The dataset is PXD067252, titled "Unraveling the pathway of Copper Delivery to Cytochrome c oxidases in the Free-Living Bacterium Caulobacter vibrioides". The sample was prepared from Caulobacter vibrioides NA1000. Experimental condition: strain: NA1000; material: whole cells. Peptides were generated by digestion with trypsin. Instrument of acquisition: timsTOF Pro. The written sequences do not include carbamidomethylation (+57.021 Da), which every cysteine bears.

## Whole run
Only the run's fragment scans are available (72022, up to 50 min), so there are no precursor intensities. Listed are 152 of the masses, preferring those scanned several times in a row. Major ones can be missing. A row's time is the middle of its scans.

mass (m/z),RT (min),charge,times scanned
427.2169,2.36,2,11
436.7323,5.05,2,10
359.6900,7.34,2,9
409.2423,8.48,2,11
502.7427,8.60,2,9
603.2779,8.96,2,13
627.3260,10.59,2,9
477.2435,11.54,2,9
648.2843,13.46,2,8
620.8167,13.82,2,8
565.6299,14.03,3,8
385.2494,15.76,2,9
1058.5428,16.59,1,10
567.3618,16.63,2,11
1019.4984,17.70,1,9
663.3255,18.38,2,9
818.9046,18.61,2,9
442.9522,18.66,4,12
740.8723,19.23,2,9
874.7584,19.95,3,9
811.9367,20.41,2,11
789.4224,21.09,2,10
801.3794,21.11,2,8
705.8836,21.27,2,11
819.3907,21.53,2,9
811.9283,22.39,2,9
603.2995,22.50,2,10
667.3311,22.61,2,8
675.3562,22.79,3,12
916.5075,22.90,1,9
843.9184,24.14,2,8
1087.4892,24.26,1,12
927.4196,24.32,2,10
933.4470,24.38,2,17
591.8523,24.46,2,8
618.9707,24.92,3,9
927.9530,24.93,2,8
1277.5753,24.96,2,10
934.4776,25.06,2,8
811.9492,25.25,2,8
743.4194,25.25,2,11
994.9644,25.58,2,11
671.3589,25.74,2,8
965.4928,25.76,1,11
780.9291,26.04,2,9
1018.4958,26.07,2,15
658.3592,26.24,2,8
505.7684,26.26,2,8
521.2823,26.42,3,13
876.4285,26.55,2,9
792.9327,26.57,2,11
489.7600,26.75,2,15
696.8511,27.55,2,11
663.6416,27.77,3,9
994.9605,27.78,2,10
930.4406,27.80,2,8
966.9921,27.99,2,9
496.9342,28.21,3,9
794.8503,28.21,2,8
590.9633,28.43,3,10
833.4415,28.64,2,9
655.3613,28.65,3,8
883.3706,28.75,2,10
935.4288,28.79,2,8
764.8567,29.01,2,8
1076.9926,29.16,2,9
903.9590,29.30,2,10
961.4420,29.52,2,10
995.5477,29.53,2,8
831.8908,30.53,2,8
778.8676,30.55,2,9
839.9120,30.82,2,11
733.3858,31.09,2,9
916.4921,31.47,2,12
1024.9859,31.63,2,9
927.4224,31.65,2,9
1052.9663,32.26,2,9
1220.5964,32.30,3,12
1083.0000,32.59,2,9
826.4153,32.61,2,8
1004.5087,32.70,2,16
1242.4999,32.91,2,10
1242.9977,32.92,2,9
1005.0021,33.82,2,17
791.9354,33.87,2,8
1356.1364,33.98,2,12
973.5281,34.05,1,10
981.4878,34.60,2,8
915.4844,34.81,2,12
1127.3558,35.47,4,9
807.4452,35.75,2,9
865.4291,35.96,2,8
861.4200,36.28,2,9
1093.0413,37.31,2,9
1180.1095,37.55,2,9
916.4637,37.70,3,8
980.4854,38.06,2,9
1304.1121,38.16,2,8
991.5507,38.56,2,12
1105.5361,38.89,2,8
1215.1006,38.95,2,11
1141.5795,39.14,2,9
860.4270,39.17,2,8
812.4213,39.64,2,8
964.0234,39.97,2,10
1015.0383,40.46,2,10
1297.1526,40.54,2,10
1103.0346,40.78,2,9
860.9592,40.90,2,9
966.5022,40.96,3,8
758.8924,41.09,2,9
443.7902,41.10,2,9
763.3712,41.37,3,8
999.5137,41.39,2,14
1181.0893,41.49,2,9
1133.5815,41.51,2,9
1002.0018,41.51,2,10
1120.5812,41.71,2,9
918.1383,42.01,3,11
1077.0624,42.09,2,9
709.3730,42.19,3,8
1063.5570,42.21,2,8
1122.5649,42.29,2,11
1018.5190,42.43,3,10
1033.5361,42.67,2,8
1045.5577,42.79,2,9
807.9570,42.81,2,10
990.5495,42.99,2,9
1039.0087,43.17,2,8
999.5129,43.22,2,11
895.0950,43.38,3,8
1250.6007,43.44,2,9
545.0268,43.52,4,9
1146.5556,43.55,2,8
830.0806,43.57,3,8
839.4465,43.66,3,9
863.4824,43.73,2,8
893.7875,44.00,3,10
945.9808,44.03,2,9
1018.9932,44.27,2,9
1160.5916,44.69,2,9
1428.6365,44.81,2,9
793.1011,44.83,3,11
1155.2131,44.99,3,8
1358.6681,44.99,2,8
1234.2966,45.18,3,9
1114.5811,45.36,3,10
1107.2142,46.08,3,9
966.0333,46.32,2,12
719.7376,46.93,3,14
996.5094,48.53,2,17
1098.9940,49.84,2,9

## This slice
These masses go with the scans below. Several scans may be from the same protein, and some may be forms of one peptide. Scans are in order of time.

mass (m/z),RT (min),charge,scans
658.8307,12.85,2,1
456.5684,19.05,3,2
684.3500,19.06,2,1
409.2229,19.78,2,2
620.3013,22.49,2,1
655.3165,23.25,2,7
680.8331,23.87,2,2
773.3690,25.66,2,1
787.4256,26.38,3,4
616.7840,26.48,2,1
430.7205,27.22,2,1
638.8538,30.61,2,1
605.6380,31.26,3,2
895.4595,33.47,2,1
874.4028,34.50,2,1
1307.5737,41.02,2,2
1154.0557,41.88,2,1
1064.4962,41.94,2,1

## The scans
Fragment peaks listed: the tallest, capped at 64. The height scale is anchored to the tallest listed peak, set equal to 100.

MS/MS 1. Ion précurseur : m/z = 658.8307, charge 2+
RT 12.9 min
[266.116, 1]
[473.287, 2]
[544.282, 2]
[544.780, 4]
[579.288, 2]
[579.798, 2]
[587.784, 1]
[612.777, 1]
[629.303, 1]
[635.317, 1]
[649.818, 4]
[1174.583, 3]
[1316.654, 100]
Hits:
1. AASPATESEAARR, probability 0.90
Matched peaks:
[266.116, 1] unassigned
[473.287, 2] y4
[544.282, 2] y10^2
[544.780, 4] unassigned
[579.288, 2] y11-NH3^2
[579.798, 2] unassigned
[587.784, 1] y11^2
[612.777, 1] unassigned
[629.303, 1] unassigned
[635.317, 1] unassigned
[649.818, 4] p-H2O^2
[1174.583, 3] y11
[1316.654, 100] p

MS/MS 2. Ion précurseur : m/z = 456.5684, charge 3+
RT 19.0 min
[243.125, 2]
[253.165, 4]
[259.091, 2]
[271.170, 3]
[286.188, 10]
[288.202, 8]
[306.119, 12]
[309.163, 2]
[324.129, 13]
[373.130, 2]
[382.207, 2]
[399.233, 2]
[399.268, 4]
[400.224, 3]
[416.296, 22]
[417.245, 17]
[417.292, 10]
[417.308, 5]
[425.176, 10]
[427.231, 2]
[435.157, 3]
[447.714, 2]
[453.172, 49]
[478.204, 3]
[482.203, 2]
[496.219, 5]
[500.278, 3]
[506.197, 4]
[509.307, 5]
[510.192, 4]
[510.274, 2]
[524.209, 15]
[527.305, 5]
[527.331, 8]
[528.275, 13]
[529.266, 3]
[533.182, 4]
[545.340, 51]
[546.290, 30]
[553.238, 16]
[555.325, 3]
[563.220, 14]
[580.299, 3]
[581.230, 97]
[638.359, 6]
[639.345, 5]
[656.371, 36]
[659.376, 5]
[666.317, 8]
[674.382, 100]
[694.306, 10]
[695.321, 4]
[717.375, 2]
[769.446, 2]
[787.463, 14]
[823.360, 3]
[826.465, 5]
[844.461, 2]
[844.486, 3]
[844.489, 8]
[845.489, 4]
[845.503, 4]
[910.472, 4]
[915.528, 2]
Hits:
1. HADEAGLEEIRK, probability 0.99
Matched peaks:
[243.125, 2] unassigned
[253.165, 4] unassigned
[259.091, 2] int. EE
[271.170, 3] unassigned
[286.188, 10] y2-NH3
[288.202, 8] unassigned
[306.119, 12] b3-H2O
[309.163, 2] unassigned
[324.129, 13] b3
[373.130, 2] unassigned
[382.207, 2] unassigned
[399.233, 2] int. EIR
[399.268, 4] y3-NH3
[400.224, 3] unassigned
[416.296, 22] y3
[417.245, 17] unassigned
[417.292, 10] unassigned
[417.308, 5] unassigned
[425.176, 10] a4
[427.231, 2] unassigned
[435.157, 3] b4-H2O
[447.714, 2] unassigned
[453.172, 49] b4
[478.204, 3] unassigned
[482.203, 2] unassigned
[496.219, 5] unassigned
[500.278, 3] unassigned
[506.197, 4] b5-H2O
[509.307, 5] unassigned
[510.192, 4] unassigned
[510.274, 2] unassigned
[524.209, 15] b5
[527.305, 5] unassigned
[527.331, 8] y4-H2O
[528.275, 13] int. EEIR
[529.266, 3] unassigned
[533.182, 4] unassigned
[545.340, 51] y4
[546.290, 30] unassigned
[553.238, 16] a6
[555.325, 3] unassigned
[563.220, 14] b6-H2O
[580.299, 3] y10^2
[581.230, 97] b6
[638.359, 6] unassigned
[639.345, 5] unassigned
[656.371, 36] y5-H2O
[659.376, 5] unassigned
[666.317, 8] a7
[674.382, 100] y5
[694.306, 10] b7
[695.321, 4] unassigned
[717.375, 2] unassigned
[769.446, 2] y6-H2O
[787.463, 14] y6
[823.360, 3] b8
[826.465, 5] unassigned
[844.461, 2] unassigned
[844.486, 3] unassigned
[844.489, 8] y7
[845.489, 4] y7 isotope
[845.503, 4] unassigned
[910.472, 4] unassigned
[915.528, 2] y8

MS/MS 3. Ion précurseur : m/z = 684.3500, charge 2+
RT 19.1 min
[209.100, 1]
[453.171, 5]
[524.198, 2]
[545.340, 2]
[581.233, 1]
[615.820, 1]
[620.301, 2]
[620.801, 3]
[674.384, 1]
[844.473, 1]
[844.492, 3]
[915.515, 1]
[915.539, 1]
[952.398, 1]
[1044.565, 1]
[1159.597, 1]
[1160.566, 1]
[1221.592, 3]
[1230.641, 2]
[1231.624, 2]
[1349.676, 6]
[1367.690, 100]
The same neutral mass as scan 2, at another charge and at about the same time. Recurring here: that scan's b4, b6, y4, y5, y7 and y8.
Hits:
1. HADEAGLEEIRK, probability 0.99
Matched peaks:
[209.100, 1] b2
[453.171, 5] b4
[524.198, 2] unassigned
[545.340, 2] y4
[581.233, 1] b6
[615.820, 1] y11^2
[620.301, 2] unassigned
[620.801, 3] unassigned
[674.384, 1] y5
[844.473, 1] unassigned
[844.492, 3] y7
[915.515, 1] y8
[915.539, 1] unassigned
[952.398, 1] b9
[1044.565, 1] y9
[1159.597, 1] y10
[1160.566, 1] unassigned
[1221.592, 3] b11
[1230.641, 2] y11
[1231.624, 2] unassigned
[1349.676, 6] unassigned
[1367.690, 100] p

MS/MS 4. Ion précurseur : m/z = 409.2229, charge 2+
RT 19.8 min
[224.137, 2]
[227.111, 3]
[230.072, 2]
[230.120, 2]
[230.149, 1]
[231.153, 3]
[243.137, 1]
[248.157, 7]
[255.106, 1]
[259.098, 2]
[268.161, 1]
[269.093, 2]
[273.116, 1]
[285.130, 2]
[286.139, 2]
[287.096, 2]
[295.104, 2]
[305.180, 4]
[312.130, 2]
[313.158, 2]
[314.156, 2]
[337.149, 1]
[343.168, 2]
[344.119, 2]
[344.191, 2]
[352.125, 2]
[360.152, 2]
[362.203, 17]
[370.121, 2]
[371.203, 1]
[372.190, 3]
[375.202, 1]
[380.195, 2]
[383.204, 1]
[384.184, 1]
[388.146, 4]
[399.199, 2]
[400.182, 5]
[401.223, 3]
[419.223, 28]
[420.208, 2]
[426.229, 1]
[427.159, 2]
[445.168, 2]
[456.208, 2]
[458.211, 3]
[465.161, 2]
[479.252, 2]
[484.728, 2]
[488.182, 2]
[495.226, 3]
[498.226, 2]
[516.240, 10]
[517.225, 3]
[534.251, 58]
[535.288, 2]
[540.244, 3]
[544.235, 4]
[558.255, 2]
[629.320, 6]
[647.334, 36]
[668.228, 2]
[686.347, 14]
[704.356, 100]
Hits:
1. LGLDGGGTK, probability 0.99
Matched peaks:
[224.137, 2] unassigned
[227.111, 3] unassigned
[230.072, 2] unassigned
[230.120, 2] unassigned
[230.149, 1] y2-H2O
[231.153, 3] unassigned
[243.137, 1] unassigned
[248.157, 7] y2
[255.106, 1] unassigned
[259.098, 2] unassigned
[268.161, 1] unassigned
[269.093, 2] unassigned
[273.116, 1] int. GGGT
[285.130, 2] unassigned
[286.139, 2] int. GLD
[287.096, 2] int. DGGG
[295.104, 2] unassigned
[305.180, 4] y3
[312.130, 2] unassigned
[313.158, 2] unassigned
[314.156, 2] unassigned
[337.149, 1] unassigned
[343.168, 2] unassigned
[344.119, 2] unassigned
[344.191, 2] y4-H2O
[352.125, 2] unassigned
[360.152, 2] unassigned
[362.203, 17] y4
[370.121, 2] unassigned
[371.203, 1] unassigned
[372.190, 3] unassigned
[375.202, 1] unassigned
[380.195, 2] unassigned
[383.204, 1] unassigned
[384.184, 1] unassigned
[388.146, 4] unassigned
[399.199, 2] unassigned
[400.182, 5] unassigned
[401.223, 3] unassigned
[419.223, 28] y5
[420.208, 2] unassigned
[426.229, 1] unassigned
[427.159, 2] unassigned
[445.168, 2] unassigned
[456.208, 2] unassigned
[458.211, 3] unassigned
[465.161, 2] unassigned
[479.252, 2] unassigned
[484.728, 2] unassigned
[488.182, 2] unassigned
[495.226, 3] unassigned
[498.226, 2] unassigned
[516.240, 10] y6-H2O
[517.225, 3] y6-NH3
[534.251, 58] y6
[535.288, 2] unassigned
[540.244, 3] unassigned
[544.235, 4] unassigned
[558.255, 2] unassigned
[629.320, 6] y7-H2O
[647.334, 36] y7
[668.228, 2] unassigned
[686.347, 14] y8-H2O
[704.356, 100] y8

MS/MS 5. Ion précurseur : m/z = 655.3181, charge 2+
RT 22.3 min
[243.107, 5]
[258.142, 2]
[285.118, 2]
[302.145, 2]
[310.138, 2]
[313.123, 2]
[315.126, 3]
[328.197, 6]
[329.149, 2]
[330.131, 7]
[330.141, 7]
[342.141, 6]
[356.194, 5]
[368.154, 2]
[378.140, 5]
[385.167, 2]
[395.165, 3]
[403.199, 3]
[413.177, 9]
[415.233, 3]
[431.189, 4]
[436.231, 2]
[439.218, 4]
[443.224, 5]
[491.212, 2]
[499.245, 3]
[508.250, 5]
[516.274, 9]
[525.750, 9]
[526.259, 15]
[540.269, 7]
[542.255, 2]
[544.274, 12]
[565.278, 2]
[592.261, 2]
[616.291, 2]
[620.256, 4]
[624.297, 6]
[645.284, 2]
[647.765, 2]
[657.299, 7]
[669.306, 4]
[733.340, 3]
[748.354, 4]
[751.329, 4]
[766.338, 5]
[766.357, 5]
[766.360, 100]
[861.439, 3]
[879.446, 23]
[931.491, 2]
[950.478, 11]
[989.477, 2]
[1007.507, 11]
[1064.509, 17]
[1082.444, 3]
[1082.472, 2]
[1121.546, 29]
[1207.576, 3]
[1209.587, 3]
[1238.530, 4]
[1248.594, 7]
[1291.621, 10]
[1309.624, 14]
Hits:
1. TSGGGALPETYEK, probability 0.99
Matched peaks:
[243.107, 5] int. GGGA
[258.142, 2] y2-H2O
[285.118, 2] b4-H2O
[302.145, 2] unassigned
[310.138, 2] unassigned
[313.123, 2] unassigned
[315.126, 3] unassigned
[328.197, 6] unassigned
[329.149, 2] unassigned
[330.131, 7] unassigned
[330.141, 7] unassigned
[342.141, 6] b5-H2O
[356.194, 5] unassigned
[368.154, 2] unassigned
[378.140, 5] unassigned
[385.167, 2] unassigned
[395.165, 3] unassigned
[403.199, 3] unassigned
[413.177, 9] b6-H2O
[415.233, 3] unassigned
[431.189, 4] b6
[436.231, 2] unassigned
[439.218, 4] y3
[443.224, 5] unassigned
[491.212, 2] int. PETY
[499.245, 3] unassigned
[508.250, 5] unassigned
[516.274, 9] a7
[525.750, 9] unassigned
[526.259, 15] b7-H2O
[540.269, 7] y4
[542.255, 2] unassigned
[544.274, 12] b7
[565.278, 2] unassigned
[592.261, 2] unassigned
[616.291, 2] unassigned
[620.256, 4] int. PETYE
[624.297, 6] unassigned
[645.284, 2] unassigned
[647.765, 2] unassigned
[657.299, 7] unassigned
[669.306, 4] y5
[733.340, 3] unassigned
[748.354, 4] y6-H2O
[751.329, 4] unassigned
[766.338, 5] unassigned
[766.357, 5] unassigned
[766.360, 100] y6
[861.439, 3] y7-H2O
[879.446, 23] y7
[931.491, 2] unassigned
[950.478, 11] y8
[989.477, 2] y9-H2O
[1007.507, 11] y9
[1064.509, 17] y10
[1082.444, 3] unassigned
[1082.472, 2] unassigned
[1121.546, 29] y11
[1207.576, 3] unassigned
[1209.587, 3] unassigned
[1238.530, 4] unassigned
[1248.594, 7] unassigned
[1291.621, 10] unassigned
[1309.624, 14] p

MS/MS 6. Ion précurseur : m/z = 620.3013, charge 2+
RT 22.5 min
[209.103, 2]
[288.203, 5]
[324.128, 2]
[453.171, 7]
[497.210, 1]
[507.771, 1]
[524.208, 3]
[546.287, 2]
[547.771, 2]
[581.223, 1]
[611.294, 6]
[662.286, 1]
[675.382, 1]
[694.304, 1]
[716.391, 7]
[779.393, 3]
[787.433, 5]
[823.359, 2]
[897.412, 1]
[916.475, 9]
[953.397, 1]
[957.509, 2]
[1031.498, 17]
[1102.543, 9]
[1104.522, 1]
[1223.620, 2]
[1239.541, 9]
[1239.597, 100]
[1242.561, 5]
Compared with scan 2, the neutral mass is about 128.10 Da lighter. Recurring here: scan 2's b3, b4, b5, b6, b7 and b8. Moved by the same mass: that scan's y3 to 288.203 (y2 here), y5 to 546.287 (y4 here), y7 to 716.391 (y6 here), y8 to 787.433 (y7 here).
Hits:
1. HADEAGLEEIR, probability 0.99
Matched peaks:
[209.103, 2] b2
[288.203, 5] y2
[324.128, 2] b3
[453.171, 7] b4
[497.210, 1] unassigned
[507.771, 1] unassigned
[524.208, 3] b5
[546.287, 2] y4
[547.771, 2] unassigned
[581.223, 1] b6
[611.294, 6] p-H2O^2
[662.286, 1] unassigned
[675.382, 1] unassigned
[694.304, 1] b7
[716.391, 7] y6
[779.393, 3] unassigned
[787.433, 5] y7
[823.359, 2] b8
[897.412, 1] unassigned
[916.475, 9] y8
[953.397, 1] unassigned
[957.509, 2] unassigned
[1031.498, 17] y9
[1102.543, 9] y10
[1104.522, 1] unassigned
[1223.620, 2] unassigned
[1239.541, 9] unassigned
[1239.597, 100] p
[1242.561, 5] unassigned

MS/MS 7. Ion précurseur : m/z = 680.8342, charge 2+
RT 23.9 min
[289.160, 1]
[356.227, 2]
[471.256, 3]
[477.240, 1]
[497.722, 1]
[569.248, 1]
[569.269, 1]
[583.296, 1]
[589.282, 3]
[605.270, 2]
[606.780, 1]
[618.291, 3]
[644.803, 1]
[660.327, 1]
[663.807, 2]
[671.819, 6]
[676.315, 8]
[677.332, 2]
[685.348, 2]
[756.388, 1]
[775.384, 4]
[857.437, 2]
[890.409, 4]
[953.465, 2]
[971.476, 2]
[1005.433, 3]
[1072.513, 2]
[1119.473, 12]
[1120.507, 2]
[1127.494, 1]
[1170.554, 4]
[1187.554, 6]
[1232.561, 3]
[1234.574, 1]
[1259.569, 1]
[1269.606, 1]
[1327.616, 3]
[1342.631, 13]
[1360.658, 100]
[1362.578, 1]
Hits:
1. KLNDDVSNWGGR, probability 0.99
Matched peaks:
[289.160, 1] y3
[356.227, 2] b3
[471.256, 3] b4
[477.240, 1] unassigned
[497.722, 1] unassigned
[569.248, 1] b5-NH3
[569.269, 1] unassigned
[583.296, 1] unassigned
[589.282, 3] y5
[605.270, 2] unassigned
[606.780, 1] unassigned
[618.291, 3] unassigned
[644.803, 1] unassigned
[660.327, 1] unassigned
[663.807, 2] unassigned
[671.819, 6] p-H2O^2
[676.315, 8] y6
[677.332, 2] unassigned
[685.348, 2] b6
[756.388, 1] unassigned
[775.384, 4] y7
[857.437, 2] unassigned
[890.409, 4] y8
[953.465, 2] unassigned
[971.476, 2] unassigned
[1005.433, 3] y9
[1072.513, 2] b9
[1119.473, 12] y10
[1120.507, 2] unassigned
[1127.494, 1] unassigned
[1170.554, 4] unassigned
[1187.554, 6] unassigned
[1232.561, 3] y11
[1234.574, 1] unassigned
[1259.569, 1] unassigned
[1269.606, 1] unassigned
[1327.616, 3] unassigned
[1342.631, 13] unassigned
[1360.658, 100] p
[1362.578, 1] unassigned

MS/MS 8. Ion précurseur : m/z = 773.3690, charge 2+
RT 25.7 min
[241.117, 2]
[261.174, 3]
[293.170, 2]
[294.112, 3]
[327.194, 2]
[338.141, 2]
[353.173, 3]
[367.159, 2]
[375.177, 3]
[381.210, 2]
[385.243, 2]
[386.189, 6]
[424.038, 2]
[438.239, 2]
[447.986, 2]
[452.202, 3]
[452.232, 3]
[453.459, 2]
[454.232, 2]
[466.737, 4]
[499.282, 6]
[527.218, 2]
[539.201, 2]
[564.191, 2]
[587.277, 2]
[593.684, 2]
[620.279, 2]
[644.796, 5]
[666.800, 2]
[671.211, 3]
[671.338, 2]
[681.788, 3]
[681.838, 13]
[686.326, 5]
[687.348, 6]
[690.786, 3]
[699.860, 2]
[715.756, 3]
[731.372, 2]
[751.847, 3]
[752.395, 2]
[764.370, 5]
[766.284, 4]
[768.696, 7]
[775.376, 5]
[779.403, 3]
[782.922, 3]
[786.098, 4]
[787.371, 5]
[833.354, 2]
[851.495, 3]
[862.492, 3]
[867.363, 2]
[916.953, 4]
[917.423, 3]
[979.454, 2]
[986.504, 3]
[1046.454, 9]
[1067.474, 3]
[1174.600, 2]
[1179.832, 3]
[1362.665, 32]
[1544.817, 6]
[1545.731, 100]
Hits:
1. KEQIMETYAGYGR, probability 0.90
Matched peaks:
[241.117, 2] b2-NH3
[261.174, 3] unassigned
[293.170, 2] unassigned
[294.112, 3] unassigned
[327.194, 2] unassigned
[338.141, 2] unassigned
[353.173, 3] unassigned
[367.159, 2] unassigned
[375.177, 3] unassigned
[381.210, 2] unassigned
[385.243, 2] unassigned
[386.189, 6] unassigned
[424.038, 2] unassigned
[438.239, 2] unassigned
[447.986, 2] unassigned
[452.202, 3] unassigned
[452.232, 3] y4
[453.459, 2] unassigned
[454.232, 2] unassigned
[466.737, 4] unassigned
[499.282, 6] b4
[527.218, 2] unassigned
[539.201, 2] unassigned
[564.191, 2] unassigned
[587.277, 2] unassigned
[593.684, 2] unassigned
[620.279, 2] unassigned
[644.796, 5] y11^2
[666.800, 2] unassigned
[671.211, 3] unassigned
[671.338, 2] unassigned
[681.788, 3] unassigned
[681.838, 13] unassigned
[686.326, 5] y6
[687.348, 6] unassigned
[690.786, 3] unassigned
[699.860, 2] unassigned
[715.756, 3] unassigned
[731.372, 2] unassigned
[751.847, 3] unassigned
[752.395, 2] unassigned
[764.370, 5] p-H2O^2
[766.284, 4] unassigned
[768.696, 7] unassigned
[775.376, 5] unassigned
[779.403, 3] unassigned
[782.922, 3] unassigned
[786.098, 4] unassigned
[787.371, 5] y7
[833.354, 2] unassigned
[851.495, 3] unassigned
[862.492, 3] unassigned
[867.363, 2] unassigned
[916.953, 4] unassigned
[917.423, 3] unassigned
[979.454, 2] unassigned
[986.504, 3] unassigned
[1046.454, 9] unassigned
[1067.474, 3] unassigned
[1174.600, 2] unassigned
[1179.832, 3] unassigned
[1362.665, 32] unassigned
[1544.817, 6] unassigned
[1545.731, 100] p

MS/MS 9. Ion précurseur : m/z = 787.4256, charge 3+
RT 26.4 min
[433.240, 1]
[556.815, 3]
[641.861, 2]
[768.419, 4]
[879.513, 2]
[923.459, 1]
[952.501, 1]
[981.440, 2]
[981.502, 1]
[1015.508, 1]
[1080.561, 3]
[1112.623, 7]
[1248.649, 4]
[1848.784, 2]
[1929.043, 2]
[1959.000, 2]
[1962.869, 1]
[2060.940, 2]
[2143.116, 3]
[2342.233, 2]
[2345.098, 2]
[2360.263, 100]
Hits:
1. FQRPAPAPSQPAPHPEHLAIAK, probability 0.90
Matched peaks:
[433.240, 1] b8^2
[556.815, 3] y10^2
[641.861, 2] unassigned
[768.419, 4] b7
[879.513, 2] unassigned
[923.459, 1] b17^2
[952.501, 1] b9
[981.440, 2] unassigned
[981.502, 1] unassigned
[1015.508, 1] unassigned
[1080.561, 3] b10
[1112.623, 7] y10
[1248.649, 4] b12
[1848.784, 2] unassigned
[1929.043, 2] y19
[1959.000, 2] b18
[1962.869, 1] unassigned
[2060.940, 2] unassigned
[2143.116, 3] b20
[2342.233, 2] unassigned
[2345.098, 2] unassigned
[2360.263, 100] p

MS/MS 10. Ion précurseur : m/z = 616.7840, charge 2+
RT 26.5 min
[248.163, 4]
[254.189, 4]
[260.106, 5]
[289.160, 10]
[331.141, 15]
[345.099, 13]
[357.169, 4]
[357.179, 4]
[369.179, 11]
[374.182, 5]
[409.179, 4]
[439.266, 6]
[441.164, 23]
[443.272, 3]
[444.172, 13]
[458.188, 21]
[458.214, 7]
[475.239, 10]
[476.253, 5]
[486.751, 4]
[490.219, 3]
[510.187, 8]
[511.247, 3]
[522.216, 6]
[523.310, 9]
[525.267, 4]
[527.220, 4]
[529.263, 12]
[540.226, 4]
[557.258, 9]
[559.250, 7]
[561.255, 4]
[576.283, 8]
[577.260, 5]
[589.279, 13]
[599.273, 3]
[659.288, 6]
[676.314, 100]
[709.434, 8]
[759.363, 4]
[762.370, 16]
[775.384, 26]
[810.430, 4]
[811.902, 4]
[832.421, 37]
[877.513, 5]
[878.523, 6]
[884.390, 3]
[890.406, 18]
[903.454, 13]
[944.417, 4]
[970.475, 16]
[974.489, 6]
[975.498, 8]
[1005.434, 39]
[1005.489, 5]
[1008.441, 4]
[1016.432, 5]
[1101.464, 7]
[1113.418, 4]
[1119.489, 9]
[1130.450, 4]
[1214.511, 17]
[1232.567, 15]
Relative to scan 7, this peptide measures about 128.10 Da lighter. Shared peaks include that scan's y3, y5, y6, y7, y8, y9 and y10. Shifted by that mass: scan 7's b6 to 557.258 (b5 here), b9 to 944.417 (b8 here).
Hits:
1. LNDDVSNWGGR, probability 0.99
Matched peaks:
[248.163, 4] unassigned
[254.189, 4] unassigned
[260.106, 5] unassigned
[289.160, 10] y3
[331.141, 15] unassigned
[345.099, 13] unassigned
[357.169, 4] unassigned
[357.179, 4] unassigned
[369.179, 11] unassigned
[374.182, 5] unassigned
[409.179, 4] unassigned
[439.266, 6] unassigned
[441.164, 23] b4-NH3
[443.272, 3] unassigned
[444.172, 13] int. NDDV
[458.188, 21] b4
[458.214, 7] y4-NH3
[475.239, 10] y4
[476.253, 5] unassigned
[486.751, 4] unassigned
[490.219, 3] unassigned
[510.187, 8] unassigned
[511.247, 3] unassigned
[522.216, 6] unassigned
[523.310, 9] unassigned
[525.267, 4] unassigned
[527.220, 4] unassigned
[529.263, 12] a5
[540.226, 4] b5-NH3
[557.258, 9] b5
[559.250, 7] unassigned
[561.255, 4] unassigned
[576.283, 8] unassigned
[577.260, 5] unassigned
[589.279, 13] y5
[599.273, 3] unassigned
[659.288, 6] y6-NH3
[676.314, 100] y6
[709.434, 8] unassigned
[759.363, 4] unassigned
[762.370, 16] unassigned
[775.384, 26] y7
[810.430, 4] unassigned
[811.902, 4] unassigned
[832.421, 37] unassigned
[877.513, 5] unassigned
[878.523, 6] unassigned
[884.390, 3] unassigned
[890.406, 18] y8
[903.454, 13] unassigned
[944.417, 4] b8
[970.475, 16] unassigned
[974.489, 6] unassigned
[975.498, 8] unassigned
[1005.434, 39] y9
[1005.489, 5] unassigned
[1008.441, 4] unassigned
[1016.432, 5] unassigned
[1101.464, 7] y10-H2O
[1113.418, 4] unassigned
[1119.489, 9] y10
[1130.450, 4] unassigned
[1214.511, 17] unassigned
[1232.567, 15] p

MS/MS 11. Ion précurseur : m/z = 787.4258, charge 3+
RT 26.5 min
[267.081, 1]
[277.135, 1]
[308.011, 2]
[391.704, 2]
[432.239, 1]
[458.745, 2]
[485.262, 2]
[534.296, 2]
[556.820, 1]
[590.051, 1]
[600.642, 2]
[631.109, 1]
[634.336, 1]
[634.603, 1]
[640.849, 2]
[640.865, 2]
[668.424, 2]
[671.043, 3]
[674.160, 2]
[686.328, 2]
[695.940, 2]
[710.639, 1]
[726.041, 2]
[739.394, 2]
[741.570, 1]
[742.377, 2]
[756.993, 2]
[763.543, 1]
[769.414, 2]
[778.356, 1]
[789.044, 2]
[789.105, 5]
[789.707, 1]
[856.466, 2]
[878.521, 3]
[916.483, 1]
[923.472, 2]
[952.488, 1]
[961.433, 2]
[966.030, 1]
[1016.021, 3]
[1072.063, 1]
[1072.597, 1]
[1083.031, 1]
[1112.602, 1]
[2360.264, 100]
Same precursor as scan 9 and at about the same time. Shared peaks include that scan's b9, b17^2 and y10^2.
Hits:
1. FQRPAPAPSQPAPHPEHLAIAK, probability 0.90
Matched peaks:
[267.081, 1] unassigned
[277.135, 1] unassigned
[308.011, 2] unassigned
[391.704, 2] unassigned
[432.239, 1] b3
[458.745, 2] unassigned
[485.262, 2] unassigned
[534.296, 2] unassigned
[556.820, 1] y10^2
[590.051, 1] unassigned
[600.642, 2] unassigned
[631.109, 1] unassigned
[634.336, 1] unassigned
[634.603, 1] unassigned
[640.849, 2] unassigned
[640.865, 2] y12^2
[668.424, 2] unassigned
[671.043, 3] unassigned
[674.160, 2] unassigned
[686.328, 2] unassigned
[695.940, 2] unassigned
[710.639, 1] unassigned
[726.041, 2] unassigned
[739.394, 2] y14-H2O^2
[741.570, 1] unassigned
[742.377, 2] unassigned
[756.993, 2] unassigned
[763.543, 1] unassigned
[769.414, 2] unassigned
[778.356, 1] unassigned
[789.044, 2] unassigned
[789.105, 5] unassigned
[789.707, 1] unassigned
[856.466, 2] unassigned
[878.521, 3] y8
[916.483, 1] y18^2
[923.472, 2] b17^2
[952.488, 1] b9
[961.433, 2] unassigned
[966.030, 1] unassigned
[1016.021, 3] unassigned
[1072.063, 1] b20^2
[1072.597, 1] unassigned
[1083.031, 1] unassigned
[1112.602, 1] unassigned
[2360.264, 100] unassigned

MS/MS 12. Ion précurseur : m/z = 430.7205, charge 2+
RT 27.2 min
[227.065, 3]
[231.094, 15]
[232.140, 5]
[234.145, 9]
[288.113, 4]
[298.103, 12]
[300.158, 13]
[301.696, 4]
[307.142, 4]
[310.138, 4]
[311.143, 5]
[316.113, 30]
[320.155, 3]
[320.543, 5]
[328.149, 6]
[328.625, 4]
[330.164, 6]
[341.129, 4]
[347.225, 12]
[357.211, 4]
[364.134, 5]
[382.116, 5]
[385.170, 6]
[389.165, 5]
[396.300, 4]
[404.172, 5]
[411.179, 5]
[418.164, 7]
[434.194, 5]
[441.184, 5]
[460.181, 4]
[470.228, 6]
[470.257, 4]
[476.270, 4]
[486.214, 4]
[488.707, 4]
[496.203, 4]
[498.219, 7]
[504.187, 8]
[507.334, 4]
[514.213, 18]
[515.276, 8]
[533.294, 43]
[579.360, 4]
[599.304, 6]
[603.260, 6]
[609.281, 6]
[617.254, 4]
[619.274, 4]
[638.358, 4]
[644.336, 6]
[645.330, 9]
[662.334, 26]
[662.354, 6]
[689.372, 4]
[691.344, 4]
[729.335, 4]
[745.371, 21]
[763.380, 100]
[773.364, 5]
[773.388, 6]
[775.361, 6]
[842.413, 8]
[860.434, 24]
Hits:
1. PTEGELSK, probability 0.99
Matched peaks:
[227.065, 3] unassigned
[231.094, 15] unassigned
[232.140, 5] unassigned
[234.145, 9] y2
[288.113, 4] unassigned
[298.103, 12] int. EGE-H2O
[300.158, 13] a3
[301.696, 4] unassigned
[307.142, 4] unassigned
[310.138, 4] b3-H2O
[311.143, 5] unassigned
[316.113, 30] int. EGE
[320.155, 3] unassigned
[320.543, 5] unassigned
[328.149, 6] b3
[328.625, 4] unassigned
[330.164, 6] int. ELS
[341.129, 4] unassigned
[347.225, 12] y3
[357.211, 4] unassigned
[364.134, 5] unassigned
[382.116, 5] unassigned
[385.170, 6] b4
[389.165, 5] unassigned
[396.300, 4] unassigned
[404.172, 5] unassigned
[411.179, 5] unassigned
[418.164, 7] unassigned
[434.194, 5] unassigned
[441.184, 5] unassigned
[460.181, 4] unassigned
[470.228, 6] unassigned
[470.257, 4] unassigned
[476.270, 4] y4
[486.214, 4] a5
[488.707, 4] unassigned
[496.203, 4] b5-H2O
[498.219, 7] unassigned
[504.187, 8] unassigned
[507.334, 4] unassigned
[514.213, 18] b5
[515.276, 8] y5-H2O
[533.294, 43] y5
[579.360, 4] unassigned
[599.304, 6] unassigned
[603.260, 6] unassigned
[609.281, 6] b6-H2O
[617.254, 4] unassigned
[619.274, 4] unassigned
[638.358, 4] unassigned
[644.336, 6] unassigned
[645.330, 9] unassigned
[662.334, 26] y6
[662.354, 6] unassigned
[689.372, 4] unassigned
[691.344, 4] unassigned
[729.335, 4] unassigned
[745.371, 21] y7-H2O
[763.380, 100] y7
[773.364, 5] unassigned
[773.388, 6] unassigned
[775.361, 6] unassigned
[842.413, 8] unassigned
[860.434, 24] p

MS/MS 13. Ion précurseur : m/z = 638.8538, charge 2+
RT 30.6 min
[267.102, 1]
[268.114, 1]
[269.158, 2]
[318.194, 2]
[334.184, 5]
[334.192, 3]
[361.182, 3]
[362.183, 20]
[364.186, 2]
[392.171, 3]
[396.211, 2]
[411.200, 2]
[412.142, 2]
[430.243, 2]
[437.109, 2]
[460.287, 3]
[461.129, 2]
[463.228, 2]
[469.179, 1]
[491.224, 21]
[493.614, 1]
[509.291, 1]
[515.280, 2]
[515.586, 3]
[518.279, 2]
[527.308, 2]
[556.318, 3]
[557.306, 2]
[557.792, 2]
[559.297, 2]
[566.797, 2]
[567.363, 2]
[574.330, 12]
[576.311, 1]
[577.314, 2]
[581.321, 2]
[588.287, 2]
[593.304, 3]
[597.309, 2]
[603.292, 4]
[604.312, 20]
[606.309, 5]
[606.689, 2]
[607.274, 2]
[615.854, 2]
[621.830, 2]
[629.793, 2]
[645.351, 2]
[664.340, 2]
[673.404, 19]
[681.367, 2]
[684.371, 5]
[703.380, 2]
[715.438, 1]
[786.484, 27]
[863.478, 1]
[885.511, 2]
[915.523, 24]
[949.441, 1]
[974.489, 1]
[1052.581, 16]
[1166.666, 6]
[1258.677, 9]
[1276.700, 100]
Hits:
1. (-18.01)-ELHELVNTALR, probability 0.75
Matched peaks:
[267.102, 1] unassigned
[268.114, 1] unassigned
[269.158, 2] unassigned
[318.194, 2] unassigned
[334.184, 5] a3
[334.192, 3] unassigned
[361.182, 3] unassigned
[362.183, 20] b3
[364.186, 2] unassigned
[392.171, 3] unassigned
[396.211, 2] unassigned
[411.200, 2] unassigned
[412.142, 2] unassigned
[430.243, 2] unassigned
[437.109, 2] unassigned
[460.287, 3] y4
[461.129, 2] unassigned
[463.228, 2] a4
[469.179, 1] unassigned
[491.224, 21] b4
[493.614, 1] unassigned
[509.291, 1] unassigned
[515.280, 2] unassigned
[515.586, 3] unassigned
[518.279, 2] y9-NH3^2
[527.308, 2] unassigned
[556.318, 3] y5-H2O
[557.306, 2] y5-NH3
[557.792, 2] unassigned
[559.297, 2] unassigned
[566.797, 2] unassigned
[567.363, 2] unassigned
[574.330, 12] y5
[576.311, 1] a5
[577.314, 2] unassigned
[581.321, 2] unassigned
[588.287, 2] unassigned
[593.304, 3] unassigned
[597.309, 2] unassigned
[603.292, 4] unassigned
[604.312, 20] b5
[606.309, 5] unassigned
[606.689, 2] unassigned
[607.274, 2] unassigned
[615.854, 2] unassigned
[621.830, 2] unassigned
[629.793, 2] unassigned
[645.351, 2] unassigned
[664.340, 2] unassigned
[673.404, 19] y6
[681.367, 2] unassigned
[684.371, 5] unassigned
[703.380, 2] b6
[715.438, 1] unassigned
[786.484, 27] y7
[863.478, 1] unassigned
[885.511, 2] unassigned
[915.523, 24] y8
[949.441, 1] unassigned
[974.489, 1] unassigned
[1052.581, 16] y9
[1166.666, 6] unassigned
[1258.677, 9] unassigned
[1276.700, 100] p

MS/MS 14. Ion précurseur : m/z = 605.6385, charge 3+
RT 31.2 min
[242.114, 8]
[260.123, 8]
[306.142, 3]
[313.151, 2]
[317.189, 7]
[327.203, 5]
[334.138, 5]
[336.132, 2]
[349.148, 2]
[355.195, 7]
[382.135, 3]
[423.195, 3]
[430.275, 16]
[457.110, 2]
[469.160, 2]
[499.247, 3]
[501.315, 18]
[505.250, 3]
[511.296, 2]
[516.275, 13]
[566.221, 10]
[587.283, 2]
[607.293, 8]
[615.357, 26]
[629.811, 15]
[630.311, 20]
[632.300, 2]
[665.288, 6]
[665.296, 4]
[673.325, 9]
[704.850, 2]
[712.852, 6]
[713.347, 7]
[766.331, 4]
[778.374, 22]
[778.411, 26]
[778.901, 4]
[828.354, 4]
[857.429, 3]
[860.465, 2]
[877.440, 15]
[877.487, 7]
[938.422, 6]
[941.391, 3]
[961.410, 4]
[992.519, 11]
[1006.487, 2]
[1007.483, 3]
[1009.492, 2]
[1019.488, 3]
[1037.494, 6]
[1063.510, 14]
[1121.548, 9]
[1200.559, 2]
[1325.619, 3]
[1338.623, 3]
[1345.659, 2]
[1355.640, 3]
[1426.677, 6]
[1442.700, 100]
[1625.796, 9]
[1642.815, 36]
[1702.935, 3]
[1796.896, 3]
Hits:
1. TASIPSHEDVYNAIAAR, probability 0.99
Matched peaks:
[242.114, 8] b3-H2O
[260.123, 8] b3
[306.142, 3] unassigned
[313.151, 2] unassigned
[317.189, 7] y3
[327.203, 5] int. AIAA
[334.138, 5] unassigned
[336.132, 2] unassigned
[349.148, 2] int. YNA
[355.195, 7] b4-H2O
[382.135, 3] int. HED
[423.195, 3] unassigned
[430.275, 16] y4
[457.110, 2] unassigned
[469.160, 2] unassigned
[499.247, 3] unassigned
[501.315, 18] y5
[505.250, 3] unassigned
[511.296, 2] unassigned
[516.275, 13] unassigned
[566.221, 10] int. PSHED
[587.283, 2] unassigned
[607.293, 8] unassigned
[615.357, 26] y6
[629.811, 15] y11^2
[630.311, 20] y11^2 isotope
[632.300, 2] unassigned
[665.288, 6] int. PSHEDV
[665.296, 4] unassigned
[673.325, 9] y12^2
[704.850, 2] unassigned
[712.852, 6] y13-H2O^2
[713.347, 7] y13-NH3^2
[766.331, 4] unassigned
[778.374, 22] unassigned
[778.411, 26] y7
[778.901, 4] unassigned
[828.354, 4] unassigned
[857.429, 3] y16^2
[860.465, 2] y8-NH3
[877.440, 15] unassigned
[877.487, 7] y8
[938.422, 6] b9
[941.391, 3] unassigned
[961.410, 4] unassigned
[992.519, 11] y9
[1006.487, 2] unassigned
[1007.483, 3] unassigned
[1009.492, 2] a10
[1019.488, 3] b10-H2O
[1037.494, 6] b10
[1063.510, 14] unassigned
[1121.548, 9] y10
[1200.559, 2] b11
[1325.619, 3] unassigned
[1338.623, 3] unassigned
[1345.659, 2] y12
[1355.640, 3] unassigned
[1426.677, 6] unassigned
[1442.700, 100] y13
[1625.796, 9] y15-NH3
[1642.815, 36] y15
[1702.935, 3] unassigned
[1796.896, 3] unassigned
Further peaks fit a co-eluting peptide: FGEVFDPNTGK, charge 2, m/z 605.79; its peaks: b3 (334.138), y5 (516.275), y7 (778.374), y8 (877.440), y9 (1006.487), y10 (1063.510)

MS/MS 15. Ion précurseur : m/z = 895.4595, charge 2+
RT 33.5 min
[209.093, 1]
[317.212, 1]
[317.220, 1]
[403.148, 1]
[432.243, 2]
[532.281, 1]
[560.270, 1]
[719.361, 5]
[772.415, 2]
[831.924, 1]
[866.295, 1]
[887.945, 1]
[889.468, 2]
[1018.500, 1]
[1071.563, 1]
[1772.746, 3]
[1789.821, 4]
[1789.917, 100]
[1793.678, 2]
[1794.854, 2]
Hits:
1. KNETSIVEAVSAEDIGK, probability 0.90
Matched peaks:
[209.093, 1] unassigned
[317.212, 1] unassigned
[317.220, 1] y3
[403.148, 1] unassigned
[432.243, 2] y4
[532.281, 1] unassigned
[560.270, 1] b5
[719.361, 5] y7
[772.415, 2] b7
[831.924, 1] unassigned
[866.295, 1] unassigned
[887.945, 1] unassigned
[889.468, 2] y9
[1018.500, 1] y10
[1071.563, 1] b10
[1772.746, 3] unassigned
[1789.821, 4] unassigned
[1789.917, 100] p
[1793.678, 2] unassigned
[1794.854, 2] unassigned

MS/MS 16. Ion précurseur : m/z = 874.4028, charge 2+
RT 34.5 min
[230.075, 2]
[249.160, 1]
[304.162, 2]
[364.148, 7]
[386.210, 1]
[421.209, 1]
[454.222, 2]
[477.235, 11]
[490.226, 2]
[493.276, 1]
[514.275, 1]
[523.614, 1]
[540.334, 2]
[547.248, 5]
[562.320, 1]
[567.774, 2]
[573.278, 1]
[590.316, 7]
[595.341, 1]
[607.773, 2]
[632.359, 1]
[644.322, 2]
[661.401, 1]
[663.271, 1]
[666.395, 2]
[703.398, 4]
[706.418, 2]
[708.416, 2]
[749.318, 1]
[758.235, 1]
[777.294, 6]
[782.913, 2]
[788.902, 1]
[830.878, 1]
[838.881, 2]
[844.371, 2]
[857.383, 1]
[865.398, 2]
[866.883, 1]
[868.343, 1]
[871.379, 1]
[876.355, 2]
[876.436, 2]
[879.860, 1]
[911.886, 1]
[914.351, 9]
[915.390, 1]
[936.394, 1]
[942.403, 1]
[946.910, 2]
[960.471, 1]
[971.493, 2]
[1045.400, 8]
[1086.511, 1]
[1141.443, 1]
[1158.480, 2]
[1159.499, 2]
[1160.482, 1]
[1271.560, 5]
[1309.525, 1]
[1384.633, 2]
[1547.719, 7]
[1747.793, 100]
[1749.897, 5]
Hits:
1. AEYILLMHDDGGEER, probability 0.99
Matched peaks:
[230.075, 2] int. DGG
[249.160, 1] unassigned
[304.162, 2] y2
[364.148, 7] b3
[386.210, 1] unassigned
[421.209, 1] unassigned
[454.222, 2] unassigned
[477.235, 11] b4
[490.226, 2] y4
[493.276, 1] unassigned
[514.275, 1] unassigned
[523.614, 1] unassigned
[540.334, 2] unassigned
[547.248, 5] y5
[562.320, 1] a5
[567.774, 2] unassigned
[573.278, 1] unassigned
[590.316, 7] b5
[595.341, 1] unassigned
[607.773, 2] unassigned
[632.359, 1] unassigned
[644.322, 2] unassigned
[661.401, 1] unassigned
[663.271, 1] unassigned
[666.395, 2] unassigned
[703.398, 4] b6
[706.418, 2] unassigned
[708.416, 2] unassigned
[749.318, 1] unassigned
[758.235, 1] unassigned
[777.294, 6] y7
[782.913, 2] unassigned
[788.902, 1] unassigned
[830.878, 1] unassigned
[838.881, 2] y14^2
[844.371, 2] unassigned
[857.383, 1] unassigned
[865.398, 2] p-H2O^2
[866.883, 1] unassigned
[868.343, 1] unassigned
[871.379, 1] unassigned
[876.355, 2] unassigned
[876.436, 2] unassigned
[879.860, 1] unassigned
[911.886, 1] unassigned
[914.351, 9] y8
[915.390, 1] unassigned
[936.394, 1] unassigned
[942.403, 1] unassigned
[946.910, 2] unassigned
[960.471, 1] unassigned
[971.493, 2] b8
[1045.400, 8] y9
[1086.511, 1] b9
[1141.443, 1] y10-NH3
[1158.480, 2] y10
[1159.499, 2] unassigned
[1160.482, 1] unassigned
[1271.560, 5] y11
[1309.525, 1] unassigned
[1384.633, 2] y12
[1547.719, 7] y13
[1747.793, 100] p
[1749.897, 5] unassigned

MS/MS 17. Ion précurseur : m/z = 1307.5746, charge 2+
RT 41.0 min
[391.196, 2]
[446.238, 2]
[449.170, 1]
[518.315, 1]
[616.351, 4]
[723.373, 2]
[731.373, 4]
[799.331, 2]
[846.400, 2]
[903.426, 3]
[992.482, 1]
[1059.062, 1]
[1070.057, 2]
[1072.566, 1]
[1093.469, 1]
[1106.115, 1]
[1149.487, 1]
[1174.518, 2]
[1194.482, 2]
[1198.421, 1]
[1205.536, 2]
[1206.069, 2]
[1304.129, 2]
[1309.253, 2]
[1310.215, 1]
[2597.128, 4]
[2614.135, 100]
Hits:
1. IGFQVADN(+0.98)GFSQYDEGFNYADAGK, probability 0.60
Matched peaks:
[391.196, 2] unassigned
[446.238, 2] b4
[449.170, 1] unassigned
[518.315, 1] unassigned
[616.351, 4] b6
[723.373, 2] unassigned
[731.373, 4] b7
[799.331, 2] unassigned
[846.400, 2] b8
[903.426, 3] b9
[992.482, 1] unassigned
[1059.062, 1] unassigned
[1070.057, 2] unassigned
[1072.566, 1] unassigned
[1093.469, 1] unassigned
[1106.115, 1] unassigned
[1149.487, 1] unassigned
[1174.518, 2] unassigned
[1194.482, 2] unassigned
[1198.421, 1] unassigned
[1205.536, 2] unassigned
[1206.069, 2] unassigned
[1304.129, 2] unassigned
[1309.253, 2] unassigned
[1310.215, 1] unassigned
[2597.128, 4] unassigned
[2614.135, 100] p

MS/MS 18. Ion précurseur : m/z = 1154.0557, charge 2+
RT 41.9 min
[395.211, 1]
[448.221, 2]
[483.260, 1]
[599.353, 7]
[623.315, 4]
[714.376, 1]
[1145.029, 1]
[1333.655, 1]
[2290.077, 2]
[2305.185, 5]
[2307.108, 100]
Hits:
1. HGTVVEPEAEWNMLDPDVLR, probability 0.60
Matched peaks:
[395.211, 1] b4
[448.221, 2] unassigned
[483.260, 1] unassigned
[599.353, 7] y5
[623.315, 4] b6
[714.376, 1] y6
[1145.029, 1] p-H2O^2
[1333.655, 1] unassigned
[2290.077, 2] unassigned
[2305.185, 5] unassigned
[2307.108, 100] p

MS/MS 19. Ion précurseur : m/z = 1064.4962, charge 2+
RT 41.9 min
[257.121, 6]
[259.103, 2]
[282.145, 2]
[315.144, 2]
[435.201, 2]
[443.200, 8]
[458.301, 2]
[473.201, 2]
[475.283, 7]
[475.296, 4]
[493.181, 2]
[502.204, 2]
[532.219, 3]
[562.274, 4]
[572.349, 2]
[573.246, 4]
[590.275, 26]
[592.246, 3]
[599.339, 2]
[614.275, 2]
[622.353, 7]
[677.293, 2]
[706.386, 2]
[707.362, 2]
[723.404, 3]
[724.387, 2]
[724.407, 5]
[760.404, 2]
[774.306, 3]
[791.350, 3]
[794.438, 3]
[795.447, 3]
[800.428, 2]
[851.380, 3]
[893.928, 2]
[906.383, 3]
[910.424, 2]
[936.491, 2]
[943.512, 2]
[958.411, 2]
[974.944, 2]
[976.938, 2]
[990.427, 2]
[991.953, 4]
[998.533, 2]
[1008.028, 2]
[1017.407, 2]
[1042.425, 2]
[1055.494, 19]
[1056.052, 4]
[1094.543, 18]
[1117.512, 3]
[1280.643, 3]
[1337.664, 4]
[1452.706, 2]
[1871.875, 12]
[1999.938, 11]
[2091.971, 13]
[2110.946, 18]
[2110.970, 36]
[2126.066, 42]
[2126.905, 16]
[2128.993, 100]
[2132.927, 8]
Hits:
1. GAQWFSNGWADNATFTNIK, probability 0.99
Matched peaks:
[257.121, 6] b3
[259.103, 2] int. SNG
[282.145, 2] unassigned
[315.144, 2] int. GWA
[435.201, 2] unassigned
[443.200, 8] b4
[458.301, 2] unassigned
[473.201, 2] unassigned
[475.283, 7] y4
[475.296, 4] unassigned
[493.181, 2] unassigned
[502.204, 2] unassigned
[532.219, 3] unassigned
[562.274, 4] a5
[572.349, 2] unassigned
[573.246, 4] b5-NH3
[590.275, 26] b5
[592.246, 3] unassigned
[599.339, 2] unassigned
[614.275, 2] unassigned
[622.353, 7] y5
[677.293, 2] b6
[706.386, 2] y6-NH3
[707.362, 2] unassigned
[723.404, 3] y6
[724.387, 2] unassigned
[724.407, 5] unassigned
[760.404, 2] unassigned
[774.306, 3] b7-NH3
[791.350, 3] b7
[794.438, 3] y7
[795.447, 3] unassigned
[800.428, 2] unassigned
[851.380, 3] unassigned
[893.928, 2] unassigned
[906.383, 3] unassigned
[910.424, 2] unassigned
[936.491, 2] unassigned
[943.512, 2] unassigned
[958.411, 2] unassigned
[974.944, 2] unassigned
[976.938, 2] unassigned
[990.427, 2] unassigned
[991.953, 4] y17-NH3^2
[998.533, 2] unassigned
[1008.028, 2] unassigned
[1017.407, 2] b9-NH3
[1042.425, 2] unassigned
[1055.494, 19] p-H2O^2
[1056.052, 4] unassigned
[1094.543, 18] y10
[1117.512, 3] unassigned
[1280.643, 3] y11
[1337.664, 4] y12
[1452.706, 2] unassigned
[1871.875, 12] y16
[1999.938, 11] y17
[2091.971, 13] unassigned
[2110.946, 18] unassigned
[2110.970, 36] unassigned
[2126.066, 42] unassigned
[2126.905, 16] unassigned
[2128.993, 100] unassigned
[2132.927, 8] unassigned

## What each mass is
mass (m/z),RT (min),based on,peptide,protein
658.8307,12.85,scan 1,AASPATESEAARR,GntR-family transcriptional regulator (A0A0H3C5M5)
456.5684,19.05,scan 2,HADEAGLEEIRK,GntR-family transcriptional regulator (A0A0H3C5M5)
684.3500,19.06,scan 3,HADEAGLEEIRK,GntR-family transcriptional regulator (A0A0H3C5M5)
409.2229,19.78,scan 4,LGLDGGGTK,TonB-dependent receptor (A0A0H3CAE7)
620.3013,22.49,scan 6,HADEAGLEEIR,GntR-family transcriptional regulator (A0A0H3C5M5)
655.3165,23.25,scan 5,TSGGGALPETYEK,TonB-dependent receptor (A0A0H3CAE7)
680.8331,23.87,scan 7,KLNDDVSNWGGR,TonB-dependent receptor (A0A0H3CAE7)
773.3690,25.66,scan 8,KEQIMETYAGYGR,TonB-dependent receptor (A0A0H3CAE7)
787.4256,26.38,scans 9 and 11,FQRPAPAPSQPAPHPEHLAIAK,bacA
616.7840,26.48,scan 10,LNDDVSNWGGR,TonB-dependent receptor (A0A0H3CAE7)
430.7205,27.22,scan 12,PTEGELSK,GntR-family transcriptional regulator (A0A0H3C5M5)
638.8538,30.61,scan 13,(-18.01)-ELHELVNTALR (uncertain),"GntR-family transcriptional regulator (A0A0H3C5M5), if the peptide is right"
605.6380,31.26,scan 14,TASIPSHEDVYNAIAAR,GntR-family transcriptional regulator (A0A0H3C5M5)
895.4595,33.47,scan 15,KNETSIVEAVSAEDIGK,TonB-dependent receptor (A0A0H3CAE7)
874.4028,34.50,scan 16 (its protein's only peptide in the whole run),AEYILLMHDDGGEER,YCII-related domain-containing protein (A0A0H3C8F0) (rests on one peptide)
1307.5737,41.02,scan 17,IGFQVADN(+0.98)GFSQYDEGFNYADAGK (uncertain),"TonB-dependent receptor (A0A0H3CAE7), if the peptide is right"
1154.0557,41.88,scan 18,HGTVVEPEAEWNMLDPDVLR (uncertain),"GntR-family transcriptional regulator (A0A0H3C5M5), if the peptide is right"
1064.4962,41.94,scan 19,GAQWFSNGWADNATFTNIK,TonB-dependent receptor (A0A0H3CAE7)

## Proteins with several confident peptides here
- Scans 1, 2, 3, 6, 12 and 14: 5 peptides of GntR-family transcriptional regulator (CCNA_00824, A0A0H3C5M5). These scans cover residues 32-39, 119-130, 190-206 and 228-240 of its 242 residues. Scans 13 and 18 may belong here too.
- Scans 4, 5, 7, 8, 10, 15 and 19: 7 peptides of TonB-dependent receptor (CCNA_01830, A0A0H3CAE7). These scans cover residues 71-87, 203-214, 317-335, 397-409 and 919-940 of its 953 residues. Scan 17 may belong here too.